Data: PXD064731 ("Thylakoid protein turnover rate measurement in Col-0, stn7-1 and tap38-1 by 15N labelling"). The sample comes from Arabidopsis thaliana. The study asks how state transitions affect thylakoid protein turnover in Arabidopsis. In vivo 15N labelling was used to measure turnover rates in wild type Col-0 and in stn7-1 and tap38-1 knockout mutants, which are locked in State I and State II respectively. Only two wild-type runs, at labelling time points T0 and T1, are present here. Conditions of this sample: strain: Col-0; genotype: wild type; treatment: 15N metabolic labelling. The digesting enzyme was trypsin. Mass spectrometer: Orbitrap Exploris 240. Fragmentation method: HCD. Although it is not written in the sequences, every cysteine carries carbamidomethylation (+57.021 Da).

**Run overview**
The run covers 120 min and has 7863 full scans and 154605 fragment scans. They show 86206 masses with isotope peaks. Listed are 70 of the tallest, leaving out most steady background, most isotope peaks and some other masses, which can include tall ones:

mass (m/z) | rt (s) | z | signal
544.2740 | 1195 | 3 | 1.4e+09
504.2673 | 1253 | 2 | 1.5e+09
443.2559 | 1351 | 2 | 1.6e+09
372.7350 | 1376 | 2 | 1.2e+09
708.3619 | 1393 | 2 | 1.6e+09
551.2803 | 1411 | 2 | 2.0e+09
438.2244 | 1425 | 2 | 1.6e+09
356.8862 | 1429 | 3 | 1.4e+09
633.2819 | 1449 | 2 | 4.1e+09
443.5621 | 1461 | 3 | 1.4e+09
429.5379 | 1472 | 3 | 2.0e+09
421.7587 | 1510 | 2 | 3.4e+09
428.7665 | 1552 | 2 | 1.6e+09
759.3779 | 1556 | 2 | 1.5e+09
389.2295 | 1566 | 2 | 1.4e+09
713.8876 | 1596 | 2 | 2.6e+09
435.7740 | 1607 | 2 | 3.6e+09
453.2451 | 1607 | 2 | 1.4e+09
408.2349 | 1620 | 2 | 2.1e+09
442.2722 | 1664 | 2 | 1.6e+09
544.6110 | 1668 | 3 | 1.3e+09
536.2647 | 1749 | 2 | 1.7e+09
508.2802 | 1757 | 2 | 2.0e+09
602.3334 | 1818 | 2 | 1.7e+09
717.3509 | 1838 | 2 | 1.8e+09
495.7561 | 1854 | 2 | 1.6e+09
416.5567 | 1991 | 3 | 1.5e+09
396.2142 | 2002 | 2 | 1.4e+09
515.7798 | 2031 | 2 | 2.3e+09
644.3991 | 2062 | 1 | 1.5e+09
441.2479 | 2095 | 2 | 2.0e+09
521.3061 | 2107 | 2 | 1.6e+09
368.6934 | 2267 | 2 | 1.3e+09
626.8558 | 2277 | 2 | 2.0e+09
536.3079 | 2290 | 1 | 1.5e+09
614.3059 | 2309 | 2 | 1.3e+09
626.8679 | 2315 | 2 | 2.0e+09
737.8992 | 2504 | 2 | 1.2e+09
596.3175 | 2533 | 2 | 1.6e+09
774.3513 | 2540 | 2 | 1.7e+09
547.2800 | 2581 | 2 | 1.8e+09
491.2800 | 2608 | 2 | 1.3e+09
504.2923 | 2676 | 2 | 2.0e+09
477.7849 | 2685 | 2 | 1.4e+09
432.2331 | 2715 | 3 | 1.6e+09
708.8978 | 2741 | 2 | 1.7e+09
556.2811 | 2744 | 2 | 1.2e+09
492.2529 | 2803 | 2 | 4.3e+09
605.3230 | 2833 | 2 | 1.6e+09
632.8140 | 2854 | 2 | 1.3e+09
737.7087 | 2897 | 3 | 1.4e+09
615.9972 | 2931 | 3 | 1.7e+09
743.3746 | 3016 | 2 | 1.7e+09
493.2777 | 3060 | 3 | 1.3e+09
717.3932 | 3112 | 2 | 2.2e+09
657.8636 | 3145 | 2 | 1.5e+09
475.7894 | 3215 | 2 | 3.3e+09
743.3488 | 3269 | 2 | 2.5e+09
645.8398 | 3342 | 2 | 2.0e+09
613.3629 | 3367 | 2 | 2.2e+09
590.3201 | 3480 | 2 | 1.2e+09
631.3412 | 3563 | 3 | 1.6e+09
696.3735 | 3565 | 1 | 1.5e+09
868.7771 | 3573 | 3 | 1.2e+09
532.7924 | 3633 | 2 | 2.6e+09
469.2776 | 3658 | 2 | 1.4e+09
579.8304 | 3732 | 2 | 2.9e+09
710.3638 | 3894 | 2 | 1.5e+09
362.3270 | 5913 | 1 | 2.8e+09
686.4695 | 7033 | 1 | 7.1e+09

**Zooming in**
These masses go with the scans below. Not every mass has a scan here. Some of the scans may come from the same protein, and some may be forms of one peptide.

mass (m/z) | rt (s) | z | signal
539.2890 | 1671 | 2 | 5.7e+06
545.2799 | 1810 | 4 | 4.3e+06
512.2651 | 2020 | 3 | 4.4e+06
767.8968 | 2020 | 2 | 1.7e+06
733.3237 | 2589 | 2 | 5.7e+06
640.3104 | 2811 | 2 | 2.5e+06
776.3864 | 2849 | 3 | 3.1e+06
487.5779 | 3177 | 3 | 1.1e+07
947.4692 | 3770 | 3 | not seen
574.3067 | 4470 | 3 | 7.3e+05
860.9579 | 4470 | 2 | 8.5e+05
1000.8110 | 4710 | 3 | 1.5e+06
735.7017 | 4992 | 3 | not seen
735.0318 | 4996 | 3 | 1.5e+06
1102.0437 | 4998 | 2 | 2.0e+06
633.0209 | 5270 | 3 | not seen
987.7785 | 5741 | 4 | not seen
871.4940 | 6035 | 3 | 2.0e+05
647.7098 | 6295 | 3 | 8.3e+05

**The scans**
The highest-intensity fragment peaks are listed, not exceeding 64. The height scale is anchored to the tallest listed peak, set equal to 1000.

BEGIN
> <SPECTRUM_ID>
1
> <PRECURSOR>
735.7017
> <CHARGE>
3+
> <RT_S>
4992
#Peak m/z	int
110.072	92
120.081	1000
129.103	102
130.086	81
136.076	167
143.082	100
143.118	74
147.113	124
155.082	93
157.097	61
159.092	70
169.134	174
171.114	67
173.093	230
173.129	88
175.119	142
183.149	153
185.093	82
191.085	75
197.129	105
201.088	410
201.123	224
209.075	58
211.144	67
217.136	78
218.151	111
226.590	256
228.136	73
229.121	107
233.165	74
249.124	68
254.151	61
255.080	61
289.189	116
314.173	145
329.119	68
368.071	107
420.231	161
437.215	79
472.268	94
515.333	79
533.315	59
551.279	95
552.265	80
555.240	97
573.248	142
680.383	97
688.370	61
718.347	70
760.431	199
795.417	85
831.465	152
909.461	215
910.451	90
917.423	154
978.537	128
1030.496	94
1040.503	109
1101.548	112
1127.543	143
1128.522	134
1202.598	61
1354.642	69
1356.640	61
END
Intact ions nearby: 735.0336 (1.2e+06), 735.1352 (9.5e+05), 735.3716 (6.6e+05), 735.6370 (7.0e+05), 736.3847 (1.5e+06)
Ranked matches:
* AELFTSSIGGLSMNDFIMAAK picked at isotope +2 0.99
Peaks accounted for: 147.113 [y1] | 218.151 [y2] | 289.189 [y3] | 420.231 [y4] | 533.315 [y5] | 680.383 [y6] | 795.417 [y7] | 909.461 [y8] | 1040.503 [y9] | 1127.543 [y10] | 1354.642 [y13] | 201.088 [b2] | 314.173 [b3] | 129.103 [y1-H2O] | 130.086 [y1-NH3] | 201.123 [y2-NH3] | 718.347 [b7-H2O] | 173.093 [a2] | 143.082 [AA internal] | 143.118 [IG-CO internal] | 171.114 [IG internal] | 228.136 [IGG internal] | 249.124 [FT internal] | 120.081 [immonium F]

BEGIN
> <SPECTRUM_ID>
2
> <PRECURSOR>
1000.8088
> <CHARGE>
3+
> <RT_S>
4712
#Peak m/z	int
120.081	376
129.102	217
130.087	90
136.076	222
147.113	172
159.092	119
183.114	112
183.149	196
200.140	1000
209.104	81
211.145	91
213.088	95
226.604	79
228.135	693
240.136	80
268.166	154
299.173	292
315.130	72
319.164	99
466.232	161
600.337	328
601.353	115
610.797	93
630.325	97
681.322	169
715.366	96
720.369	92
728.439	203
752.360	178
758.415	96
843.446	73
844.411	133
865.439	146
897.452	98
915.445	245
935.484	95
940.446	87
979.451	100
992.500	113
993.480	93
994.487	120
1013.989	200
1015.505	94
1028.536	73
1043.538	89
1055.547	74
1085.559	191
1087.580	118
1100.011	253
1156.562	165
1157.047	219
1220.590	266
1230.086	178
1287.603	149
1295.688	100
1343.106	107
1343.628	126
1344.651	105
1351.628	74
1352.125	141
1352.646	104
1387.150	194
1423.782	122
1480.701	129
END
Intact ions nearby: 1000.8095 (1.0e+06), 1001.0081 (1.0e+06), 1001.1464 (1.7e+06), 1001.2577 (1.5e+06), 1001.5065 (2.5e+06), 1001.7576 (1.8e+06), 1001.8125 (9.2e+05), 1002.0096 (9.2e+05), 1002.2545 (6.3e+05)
Ranked matches:
* NLAQDFLGDFGARDPYPEEIASQFGDK 0.99
Peaks accounted for: 147.113 [y1] | 319.164 [y3] | 466.232 [y4] | 681.322 [y6] | 752.360 [y7] | 865.439 [y8] | 994.487 [y9] | 1220.590 [y11] | 610.797 [y11++] | 1480.701 [y13] | 940.446 [y17++] | 1013.989 [y18++] | 1100.011 [y20++] | 1156.562 [y21++] | 1230.086 [y22++] | 1287.603 [y23++] | 1351.628 [y24++] | 1387.150 [y25++] | 228.135 [b2] | 299.173 [b3] | 129.102 [y1-H2O] | 130.087 [y1-NH3] | 1343.106 [y24-NH3++] | 200.140 [a2] | 213.088 [DP internal] | 315.130 [AQD internal] | 120.081 [immonium F] | 136.076 [immonium Y] | 1352.125 [y24++ isotope]

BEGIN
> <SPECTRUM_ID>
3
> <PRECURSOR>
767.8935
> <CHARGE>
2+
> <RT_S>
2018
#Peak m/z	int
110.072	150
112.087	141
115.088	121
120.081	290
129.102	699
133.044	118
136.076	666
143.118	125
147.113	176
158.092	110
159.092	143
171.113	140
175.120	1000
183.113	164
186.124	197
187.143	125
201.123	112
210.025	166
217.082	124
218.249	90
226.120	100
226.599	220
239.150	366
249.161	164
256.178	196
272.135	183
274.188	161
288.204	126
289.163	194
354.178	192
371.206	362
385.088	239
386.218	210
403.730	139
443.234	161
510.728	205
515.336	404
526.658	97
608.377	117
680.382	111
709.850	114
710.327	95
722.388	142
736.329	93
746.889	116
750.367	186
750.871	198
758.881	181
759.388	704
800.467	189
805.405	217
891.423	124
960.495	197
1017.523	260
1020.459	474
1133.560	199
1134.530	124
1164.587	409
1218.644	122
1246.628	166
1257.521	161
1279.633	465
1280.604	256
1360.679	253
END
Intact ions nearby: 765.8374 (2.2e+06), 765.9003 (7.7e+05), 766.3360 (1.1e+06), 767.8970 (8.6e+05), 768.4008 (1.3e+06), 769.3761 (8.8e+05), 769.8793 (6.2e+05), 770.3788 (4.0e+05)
Ranked matches:
* VRDFGCGVELINR 0.99
Peaks accounted for: 175.120 [y1] | 289.163 [y2] | 515.336 [y4] | 800.467 [y7] | 960.495 [y8] | 1017.523 [y9] | 1164.587 [y10] | 1279.633 [y11] | 256.178 [b2] | 371.206 [b3] | 891.423 [b8] | 1020.459 [b9] | 510.728 [b9++] | 1133.560 [b10] | 1246.628 [b11] | 1360.679 [b12] | 158.092 [y1-NH3] | 272.135 [y2-NH3] | 709.850 [y12-NH3++] | 239.150 [b2-NH3] | 354.178 [b3-NH3] | 1218.644 [a11] | 758.881 [parent-H2O++] | 759.388 [parent-NH3++] | 112.087 [immonium R-NH3] | 120.081 [immonium F] | 133.044 [immonium C(cam)]

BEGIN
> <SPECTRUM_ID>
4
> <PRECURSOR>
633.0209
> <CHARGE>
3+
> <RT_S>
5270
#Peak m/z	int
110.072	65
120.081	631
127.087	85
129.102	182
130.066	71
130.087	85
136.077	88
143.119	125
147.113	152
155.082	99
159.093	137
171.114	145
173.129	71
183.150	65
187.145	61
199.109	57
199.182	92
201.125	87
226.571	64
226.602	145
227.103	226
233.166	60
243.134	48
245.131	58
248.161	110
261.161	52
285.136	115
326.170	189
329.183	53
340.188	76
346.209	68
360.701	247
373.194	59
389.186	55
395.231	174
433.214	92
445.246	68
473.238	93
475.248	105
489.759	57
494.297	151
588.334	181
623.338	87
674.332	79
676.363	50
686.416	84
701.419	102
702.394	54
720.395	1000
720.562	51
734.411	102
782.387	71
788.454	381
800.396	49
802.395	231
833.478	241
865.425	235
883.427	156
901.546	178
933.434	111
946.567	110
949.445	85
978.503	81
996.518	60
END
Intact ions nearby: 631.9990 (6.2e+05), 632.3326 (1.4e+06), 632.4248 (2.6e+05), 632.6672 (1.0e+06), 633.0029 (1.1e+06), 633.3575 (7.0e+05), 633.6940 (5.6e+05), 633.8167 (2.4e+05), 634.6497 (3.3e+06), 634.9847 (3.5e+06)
Ranked matches:
* FHPDTIATILSLLEQAK 0.99
Peaks accounted for: 147.113 [y1] | 346.209 [y3] | 475.248 [y4] | 588.334 [y5] | 701.419 [y6] | 788.454 [y7] | 901.546 [y8] | 285.136 [b2] | 782.387 [b7] | 883.427 [b8] | 996.518 [b9] | 129.102 [y1-H2O] | 130.087 [y1-NH3] | 201.125 [y2-NH3] | 329.183 [y3-NH3] | 865.425 [b8-H2O] | 433.214 [b8-H2O++] | 978.503 [b9-H2O] | 489.759 [b9-H2O++] | 110.072 [immonium H] | 120.081 [immonium F]
Further peaks fit a co-eluting peptide: WAM(ox)LGVAGM(ox)LLPEVFTK (3+, m/z 632.33): 248.161 [y2] | 395.231 [y3] | 494.297 [y4] | 623.338 [y5] | 674.332 [b6] | 720.395 [y6] | 802.395 [b8] | 833.478 [y7] | 946.567 [y8]

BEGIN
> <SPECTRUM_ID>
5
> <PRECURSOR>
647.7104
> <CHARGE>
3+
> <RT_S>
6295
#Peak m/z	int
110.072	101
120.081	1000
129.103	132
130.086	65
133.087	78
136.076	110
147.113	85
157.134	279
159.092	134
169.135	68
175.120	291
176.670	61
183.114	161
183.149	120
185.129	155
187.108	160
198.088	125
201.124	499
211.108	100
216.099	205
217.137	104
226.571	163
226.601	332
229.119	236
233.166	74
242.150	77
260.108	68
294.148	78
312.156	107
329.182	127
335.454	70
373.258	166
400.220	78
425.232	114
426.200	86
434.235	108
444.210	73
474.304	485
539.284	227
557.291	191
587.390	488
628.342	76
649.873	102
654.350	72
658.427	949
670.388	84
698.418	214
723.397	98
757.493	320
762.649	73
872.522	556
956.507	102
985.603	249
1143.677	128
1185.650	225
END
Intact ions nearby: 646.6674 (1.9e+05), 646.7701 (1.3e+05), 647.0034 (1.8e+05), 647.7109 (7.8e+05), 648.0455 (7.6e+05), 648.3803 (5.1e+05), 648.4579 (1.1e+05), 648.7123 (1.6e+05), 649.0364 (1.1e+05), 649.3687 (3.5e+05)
Ranked matches:
* EVTNLLQSALDVALTVVR 0.99
Peaks accounted for: 175.120 [y1] | 373.258 [y3] | 474.304 [y4] | 587.390 [y5] | 658.427 [y6] | 757.493 [y7] | 872.522 [y8] | 985.603 [y9] | 1143.677 [y11] | 229.119 [b2] | 444.210 [b4] | 557.291 [b5] | 956.507 [b9] | 211.108 [b2-H2O] | 312.156 [b3-H2O] | 426.200 [b4-H2O] | 539.284 [b5-H2O] | 201.124 [a2] | 157.134 [AL-CO internal] | 185.129 [AL internal] | 198.088 [TN-H2O internal] | 216.099 [TN internal] | 242.150 [LQ internal] | 329.182 [TNL internal] | 400.220 [LQSA internal]

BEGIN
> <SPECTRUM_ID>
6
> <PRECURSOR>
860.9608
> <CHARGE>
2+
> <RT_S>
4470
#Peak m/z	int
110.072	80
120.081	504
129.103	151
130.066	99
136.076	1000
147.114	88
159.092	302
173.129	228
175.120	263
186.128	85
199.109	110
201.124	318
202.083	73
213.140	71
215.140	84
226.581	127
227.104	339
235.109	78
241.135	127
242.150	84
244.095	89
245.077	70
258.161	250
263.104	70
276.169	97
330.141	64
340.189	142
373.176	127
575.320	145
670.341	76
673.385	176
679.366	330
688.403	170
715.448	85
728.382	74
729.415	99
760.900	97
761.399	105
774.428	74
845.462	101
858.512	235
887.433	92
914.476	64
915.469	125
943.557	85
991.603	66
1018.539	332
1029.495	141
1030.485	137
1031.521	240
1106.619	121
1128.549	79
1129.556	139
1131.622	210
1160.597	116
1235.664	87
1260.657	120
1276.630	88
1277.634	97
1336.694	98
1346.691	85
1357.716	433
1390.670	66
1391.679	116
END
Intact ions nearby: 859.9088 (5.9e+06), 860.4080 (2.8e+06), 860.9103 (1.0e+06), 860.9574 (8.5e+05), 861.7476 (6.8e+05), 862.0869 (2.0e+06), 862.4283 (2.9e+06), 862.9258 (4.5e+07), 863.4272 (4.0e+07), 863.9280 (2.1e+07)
Ranked matches:
* SLYPELCGILGLETR 0.90
Peaks accounted for: 175.120 [y1] | 276.169 [y2] | 575.320 [y5] | 688.403 [y6] | 858.512 [y8] | 1018.539 [y9] | 1131.622 [y10] | 1260.657 [y11] | 1357.716 [y12] | 679.366 [y12++] | 760.900 [y13++] | 201.124 [b2] | 258.161 [y2-H2O] | 173.129 [a2] | 199.109 [PE-CO internal] | 227.104 [PE internal] | 340.189 [PEL internal] | 136.076 [immonium Y] | 761.399 [y13++ isotope]

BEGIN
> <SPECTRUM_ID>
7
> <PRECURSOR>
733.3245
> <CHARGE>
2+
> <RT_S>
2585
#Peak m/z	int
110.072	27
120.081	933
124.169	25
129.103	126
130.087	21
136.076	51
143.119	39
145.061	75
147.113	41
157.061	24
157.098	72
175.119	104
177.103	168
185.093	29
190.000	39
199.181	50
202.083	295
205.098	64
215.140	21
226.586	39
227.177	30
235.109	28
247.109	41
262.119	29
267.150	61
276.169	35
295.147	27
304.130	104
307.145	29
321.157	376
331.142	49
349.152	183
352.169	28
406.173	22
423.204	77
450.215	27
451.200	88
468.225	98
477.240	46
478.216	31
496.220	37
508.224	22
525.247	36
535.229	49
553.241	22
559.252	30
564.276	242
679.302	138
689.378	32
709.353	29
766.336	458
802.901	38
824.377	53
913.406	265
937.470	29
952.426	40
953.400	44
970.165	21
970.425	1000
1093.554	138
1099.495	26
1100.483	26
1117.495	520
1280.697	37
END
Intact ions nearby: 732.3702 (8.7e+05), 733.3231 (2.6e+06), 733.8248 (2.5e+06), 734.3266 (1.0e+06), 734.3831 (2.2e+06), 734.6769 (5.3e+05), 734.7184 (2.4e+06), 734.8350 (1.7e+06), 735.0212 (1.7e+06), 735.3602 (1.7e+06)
Ranked matches:
* SGGFFGFSDSSNTR 0.99
Peaks accounted for: 175.119 [y1] | 276.169 [y2] | 477.240 [y4] | 564.276 [y5] | 679.302 [y6] | 766.336 [y7] | 913.406 [y8] | 970.425 [y9] | 1117.495 [y10] | 559.252 [y10++] | 145.061 [b2] | 202.083 [b3] | 349.152 [b4] | 496.220 [b5] | 553.241 [b6] | 953.400 [y9-NH3] | 1099.495 [y10-H2O] | 331.142 [b4-H2O] | 535.229 [b6-H2O] | 321.157 [a4] | 468.225 [a5] | 525.247 [a6] | 177.103 [GF-CO internal] | 205.098 [GF internal] | 235.109 [FS internal] | 262.119 [GGF internal] | 267.150 [FF-CO internal] | 295.147 [FF internal] | 352.169 [GFF internal] | 120.081 [immonium F]

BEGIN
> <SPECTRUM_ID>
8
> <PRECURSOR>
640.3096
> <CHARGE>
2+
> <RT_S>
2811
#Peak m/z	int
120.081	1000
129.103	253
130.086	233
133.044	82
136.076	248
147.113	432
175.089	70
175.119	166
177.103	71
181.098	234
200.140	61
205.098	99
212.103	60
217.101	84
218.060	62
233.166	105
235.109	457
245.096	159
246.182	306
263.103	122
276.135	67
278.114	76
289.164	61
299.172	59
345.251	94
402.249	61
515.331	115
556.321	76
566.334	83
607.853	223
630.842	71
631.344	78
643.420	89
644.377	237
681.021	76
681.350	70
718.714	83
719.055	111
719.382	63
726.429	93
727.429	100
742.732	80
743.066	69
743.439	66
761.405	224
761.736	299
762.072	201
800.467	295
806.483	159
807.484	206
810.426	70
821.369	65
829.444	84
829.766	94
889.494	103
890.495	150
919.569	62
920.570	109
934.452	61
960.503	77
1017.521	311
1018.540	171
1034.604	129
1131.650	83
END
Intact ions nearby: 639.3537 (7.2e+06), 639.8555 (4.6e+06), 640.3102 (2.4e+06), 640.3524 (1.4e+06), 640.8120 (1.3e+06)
Compared with scan 3, the neutral mass is about 255.17 Da lighter. Shared peaks include that scan's y1, y2, y4, y7, y8 and y9.
Ranked matches:
* DFGCGVELINR 0.99
Peaks accounted for: 175.119 [y1] | 289.164 [y2] | 402.249 [y3] | 515.331 [y4] | 644.377 [y5] | 743.439 [y6] | 800.467 [y7] | 960.503 [y8] | 1017.521 [y9] | 263.103 [b2] | 726.429 [y6-NH3] | 245.096 [b2-H2O] | 235.109 [a2] | 120.081 [immonium F] | 133.044 [immonium C(cam)]
Further peaks fit a co-eluting peptide: M(ox)PNIYNALVVK (2+, m/z 639.35): 147.113 [y1] | 246.182 [y2] | 345.251 [y3] | 643.420 [y6] | 806.483 [y7] | 919.569 [y8]

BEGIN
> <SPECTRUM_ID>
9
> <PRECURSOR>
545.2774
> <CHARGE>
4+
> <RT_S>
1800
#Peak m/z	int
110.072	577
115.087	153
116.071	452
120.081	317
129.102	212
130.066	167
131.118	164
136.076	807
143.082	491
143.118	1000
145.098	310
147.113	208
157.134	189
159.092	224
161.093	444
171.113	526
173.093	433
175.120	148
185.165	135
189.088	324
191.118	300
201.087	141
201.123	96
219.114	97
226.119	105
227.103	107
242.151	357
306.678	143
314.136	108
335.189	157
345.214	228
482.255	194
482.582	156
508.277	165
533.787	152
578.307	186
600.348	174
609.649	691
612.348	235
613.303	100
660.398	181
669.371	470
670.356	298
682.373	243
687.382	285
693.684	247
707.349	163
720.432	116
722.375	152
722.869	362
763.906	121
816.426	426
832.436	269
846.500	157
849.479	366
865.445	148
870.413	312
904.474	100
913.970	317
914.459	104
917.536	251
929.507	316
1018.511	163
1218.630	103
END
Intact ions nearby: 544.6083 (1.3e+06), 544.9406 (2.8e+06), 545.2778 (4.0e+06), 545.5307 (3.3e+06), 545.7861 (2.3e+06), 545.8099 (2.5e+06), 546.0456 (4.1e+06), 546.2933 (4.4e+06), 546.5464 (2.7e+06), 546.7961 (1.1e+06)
Ranked matches:
* VAEASGHYPSLHLESPTQVR 0.99
Peaks accounted for: 175.120 [y1] | 600.348 [y5] | 687.382 [y6] | 816.426 [y7] | 929.507 [y8] | 533.787 [y9++] | 682.373 [y12++] | 763.906 [y13++] | 832.436 [y14++] | 693.684 [y19+++] | 171.113 [b2] | 669.371 [y6-H2O] | 670.356 [y6-NH3] | 335.189 [y6-H2O++] | 143.118 [a2] | 314.136 [ESP internal] | 110.072 [immonium H] | 136.076 [immonium Y]

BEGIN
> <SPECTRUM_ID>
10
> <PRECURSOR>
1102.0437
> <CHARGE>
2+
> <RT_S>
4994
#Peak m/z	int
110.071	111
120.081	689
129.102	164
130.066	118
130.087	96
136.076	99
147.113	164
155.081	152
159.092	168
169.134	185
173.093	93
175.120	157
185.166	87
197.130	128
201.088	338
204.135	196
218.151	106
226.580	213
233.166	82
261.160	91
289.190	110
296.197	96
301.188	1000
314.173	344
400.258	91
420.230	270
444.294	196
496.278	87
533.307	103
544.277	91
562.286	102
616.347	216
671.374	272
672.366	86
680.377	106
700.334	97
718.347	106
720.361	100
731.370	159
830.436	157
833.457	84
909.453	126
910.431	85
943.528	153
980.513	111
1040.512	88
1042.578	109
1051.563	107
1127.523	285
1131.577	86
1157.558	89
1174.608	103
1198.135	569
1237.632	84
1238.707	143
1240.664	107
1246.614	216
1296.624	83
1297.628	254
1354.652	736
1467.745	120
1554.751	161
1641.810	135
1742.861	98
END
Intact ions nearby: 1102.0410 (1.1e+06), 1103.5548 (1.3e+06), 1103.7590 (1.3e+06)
Ranked matches:
* AELFTSSIGGLSMNDFIMAAK 0.99
Peaks accounted for: 147.113 [y1] | 218.151 [y2] | 289.190 [y3] | 420.230 [y4] | 533.307 [y5] | 680.377 [y6] | 909.453 [y8] | 1127.523 [y10] | 1297.628 [y12] | 1354.652 [y13] | 1467.745 [y14] | 1554.751 [y15] | 1641.810 [y16] | 1742.861 [y17] | 201.088 [b2] | 314.173 [b3] | 562.286 [b5] | 129.102 [y1-H2O] | 130.087 [y1-NH3] | 544.277 [b5-H2O] | 718.347 [b7-H2O] | 173.093 [a2] | 233.166 [LF-CO internal] | 261.160 [LF internal] | 120.081 [immonium F]

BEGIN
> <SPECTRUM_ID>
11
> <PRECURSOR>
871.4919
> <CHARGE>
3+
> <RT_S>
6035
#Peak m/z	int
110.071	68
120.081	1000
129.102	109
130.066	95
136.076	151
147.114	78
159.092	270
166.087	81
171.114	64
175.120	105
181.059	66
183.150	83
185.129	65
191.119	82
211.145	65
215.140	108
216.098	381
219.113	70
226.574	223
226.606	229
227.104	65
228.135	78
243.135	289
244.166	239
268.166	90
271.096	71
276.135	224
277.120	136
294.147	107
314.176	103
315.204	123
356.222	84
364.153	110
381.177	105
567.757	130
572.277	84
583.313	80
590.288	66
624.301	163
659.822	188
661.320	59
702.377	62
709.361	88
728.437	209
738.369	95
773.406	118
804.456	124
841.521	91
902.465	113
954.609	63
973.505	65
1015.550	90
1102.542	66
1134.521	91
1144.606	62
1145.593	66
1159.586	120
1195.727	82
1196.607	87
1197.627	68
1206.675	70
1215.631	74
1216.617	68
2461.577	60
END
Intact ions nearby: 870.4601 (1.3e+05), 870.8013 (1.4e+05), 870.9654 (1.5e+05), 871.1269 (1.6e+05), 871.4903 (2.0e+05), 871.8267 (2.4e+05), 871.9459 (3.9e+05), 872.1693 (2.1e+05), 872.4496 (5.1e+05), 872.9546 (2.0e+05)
Ranked matches:
* M(ox)QSLTSNEVAGLAVGALLLGATIAAPK 0.90
Peaks accounted for: 147.114 [y1] | 244.166 [y2] | 315.204 [y3] | 728.437 [y8] | 841.521 [y9] | 954.609 [y10] | 1134.521 [b11] | 129.102 [y1-H2O]

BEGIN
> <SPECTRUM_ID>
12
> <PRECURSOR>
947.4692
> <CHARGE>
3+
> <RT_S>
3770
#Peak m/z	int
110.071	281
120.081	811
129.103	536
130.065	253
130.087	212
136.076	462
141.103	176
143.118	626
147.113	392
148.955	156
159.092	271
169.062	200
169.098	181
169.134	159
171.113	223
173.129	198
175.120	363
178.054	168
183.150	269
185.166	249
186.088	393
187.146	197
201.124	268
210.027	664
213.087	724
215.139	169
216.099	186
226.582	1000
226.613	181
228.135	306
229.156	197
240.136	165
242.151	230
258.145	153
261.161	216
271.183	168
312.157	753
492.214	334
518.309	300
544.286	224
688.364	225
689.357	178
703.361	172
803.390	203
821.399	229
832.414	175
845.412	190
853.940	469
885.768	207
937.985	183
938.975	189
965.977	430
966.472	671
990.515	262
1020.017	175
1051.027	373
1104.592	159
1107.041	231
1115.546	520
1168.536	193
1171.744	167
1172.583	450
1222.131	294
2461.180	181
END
Ranked matches:
* ANPDVLEGLGAQLEDEEKVEGEELQK picked at isotope +1 0.90
Peaks accounted for: 147.113 [y1] | 703.361 [y6] | 832.414 [y7] | 965.977 [y17++] | 1051.027 [y19++] | 1115.546 [y20++] | 186.088 [b2] | 966.472 [b10] | 129.103 [y1-H2O] | 130.087 [y1-NH3] | 258.145 [y2-NH3] | 1107.041 [y20-NH3++] | 169.062 [b2-NH3] | 228.135 [GLG internal] | 242.151 [LGA internal] | 312.157 [PDV internal]

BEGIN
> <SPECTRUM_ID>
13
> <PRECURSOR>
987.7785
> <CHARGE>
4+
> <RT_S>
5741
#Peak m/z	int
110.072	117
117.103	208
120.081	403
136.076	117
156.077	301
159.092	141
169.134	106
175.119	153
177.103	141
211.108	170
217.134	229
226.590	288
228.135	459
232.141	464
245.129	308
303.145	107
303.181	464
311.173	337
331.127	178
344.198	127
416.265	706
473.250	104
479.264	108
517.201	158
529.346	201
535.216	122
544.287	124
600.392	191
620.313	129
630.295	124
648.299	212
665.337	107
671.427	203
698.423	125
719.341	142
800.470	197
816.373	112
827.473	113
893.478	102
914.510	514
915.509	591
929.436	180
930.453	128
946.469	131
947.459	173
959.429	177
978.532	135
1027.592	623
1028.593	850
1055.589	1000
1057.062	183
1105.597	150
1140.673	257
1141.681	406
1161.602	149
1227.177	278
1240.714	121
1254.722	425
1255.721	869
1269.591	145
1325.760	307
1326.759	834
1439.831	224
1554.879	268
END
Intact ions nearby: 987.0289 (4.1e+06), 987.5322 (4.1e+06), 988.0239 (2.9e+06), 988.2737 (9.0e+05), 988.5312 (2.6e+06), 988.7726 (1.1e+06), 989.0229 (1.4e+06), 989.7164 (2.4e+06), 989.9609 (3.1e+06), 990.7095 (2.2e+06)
Ranked matches:
* KELPLGDDVNLASIASM(ox)TTGFTGADLANLVNEAALLAGR picked at isotope +3 0.75
* KELPLGDDVN(deam)LASIASM(ox)TTGFTGADLANLVNEAALLAGR picked at isotope +2 0.10
The 1 Da shift has two readings: isotope or deamidation.
Peaks accounted for, taking the likeliest candidate: 175.119 [y1] | 232.141 [y2] | 303.181 [y3] | 416.265 [y4] | 529.346 [y5] | 600.392 [y6] | 671.427 [y7] | 800.470 [y8] | 914.510 [y9] | 1240.714 [y12] | 1161.602 [y23++] | 978.532 [y20-NH3++] | 120.081 [immonium F] | 915.509 [y9 isotope]

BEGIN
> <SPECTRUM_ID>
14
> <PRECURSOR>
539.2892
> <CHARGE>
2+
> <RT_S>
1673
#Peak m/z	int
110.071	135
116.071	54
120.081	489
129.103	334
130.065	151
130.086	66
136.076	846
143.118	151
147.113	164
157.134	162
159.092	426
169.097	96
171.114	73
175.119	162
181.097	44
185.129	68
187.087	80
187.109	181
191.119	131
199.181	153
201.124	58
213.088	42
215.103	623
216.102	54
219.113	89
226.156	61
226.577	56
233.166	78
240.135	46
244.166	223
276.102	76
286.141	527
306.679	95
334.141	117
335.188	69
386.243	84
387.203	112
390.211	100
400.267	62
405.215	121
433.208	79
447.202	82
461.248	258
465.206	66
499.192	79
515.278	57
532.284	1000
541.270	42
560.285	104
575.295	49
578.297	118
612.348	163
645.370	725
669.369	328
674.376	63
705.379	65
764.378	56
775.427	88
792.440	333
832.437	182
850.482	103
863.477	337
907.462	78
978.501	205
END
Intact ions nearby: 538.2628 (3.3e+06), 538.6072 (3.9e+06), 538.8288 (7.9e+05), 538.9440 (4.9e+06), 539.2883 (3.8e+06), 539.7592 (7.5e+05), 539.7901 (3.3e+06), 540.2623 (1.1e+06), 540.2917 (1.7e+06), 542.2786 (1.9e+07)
Ranked matches:
* VDAFIAASQR 0.99
Peaks accounted for: 175.119 [y1] | 390.211 [y3] | 461.248 [y4] | 532.284 [y5] | 645.370 [y6] | 792.440 [y7] | 863.477 [y8] | 978.501 [y9] | 215.103 [b2] | 286.141 [b3] | 433.208 [b4] | 187.109 [a2] | 405.215 [a4] | 157.134 [IA-CO internal] | 185.129 [IA internal] | 191.119 [AF-CO internal] | 219.113 [AF internal] | 334.141 [DAF internal] | 120.081 [immonium F]

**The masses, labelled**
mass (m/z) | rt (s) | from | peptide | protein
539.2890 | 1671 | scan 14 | VDAFIAASQR | Uncharacterized protein (A0A178UH48)
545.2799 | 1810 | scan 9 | VAEASGHYPSLHLESPTQVR | ATP1
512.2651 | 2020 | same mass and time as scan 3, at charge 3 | VRDFGCGVELINR | ATP1
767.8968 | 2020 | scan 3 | VRDFGCGVELINR | ATP1
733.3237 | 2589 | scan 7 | SGGFFGFSDSSNTR | Uncharacterized protein (A0A178UH48)
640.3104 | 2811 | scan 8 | DFGCGVELINR | ATP1
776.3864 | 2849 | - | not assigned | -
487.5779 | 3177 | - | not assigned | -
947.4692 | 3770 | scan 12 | ANPDVLEGLGAQLEDEEKVEGEELQK picked at isotope +1 | FTSH9
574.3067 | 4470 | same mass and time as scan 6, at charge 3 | SLYPELCGILGLETR | ECI2
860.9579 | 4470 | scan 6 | SLYPELCGILGLETR | ECI2
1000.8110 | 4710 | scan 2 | NLAQDFLGDFGARDPYPEEIASQFGDK | ATP1
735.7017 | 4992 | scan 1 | AELFTSSIGGLSMNDFIMAAK picked at isotope +2 | ATP1
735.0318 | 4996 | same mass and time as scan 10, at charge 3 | AELFTSSIGGLSMNDFIMAAK | ATP1
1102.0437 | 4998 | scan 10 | AELFTSSIGGLSMNDFIMAAK | ATP1
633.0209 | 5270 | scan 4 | FHPDTIATILSLLEQAK | ECI2
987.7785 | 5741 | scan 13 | KELPLGDDVNLASIASM(ox)TTGFTGADLANLVNEAALLAGR picked at isotope +3 (uncertain) | FTSH9
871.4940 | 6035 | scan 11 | M(ox)QSLTSNEVAGLAVGALLLGATIAAPK | Uncharacterized protein (A0A178UH48)
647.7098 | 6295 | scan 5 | EVTNLLQSALDVALTVVR | FTSH9

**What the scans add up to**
- Scans 1, 2, 3, 8, 9 and 10: 5 peptides of Probable pterin-4-alpha-carbinolamine dehydratase, chloroplastic (ATP1, Q9LU63). These scans cover residues 52-78, 147-159 and 163-203 of its 220 residues.
- Scans 4 and 6: 2 peptides of Enoyl-CoA delta isomerase 2, peroxisomal (ECI2, O23299). These scans cover residues 23-39 and 219-233 of its 240 residues.
- Scans 5, 12 and 13: 3 peptides of ATP-dependent zinc metalloprotease FTSH 9, chloroplastic (FTSH9, Q9FIM2). These scans cover residues 516-554 and 733-776 of its 806 residues.
- Scans 7, 11 and 14: 3 peptides of Uncharacterized protein (AXX17_At5g15360, A0A178UH48). These scans cover residues 1-37 and 65-78 of its 99 residues.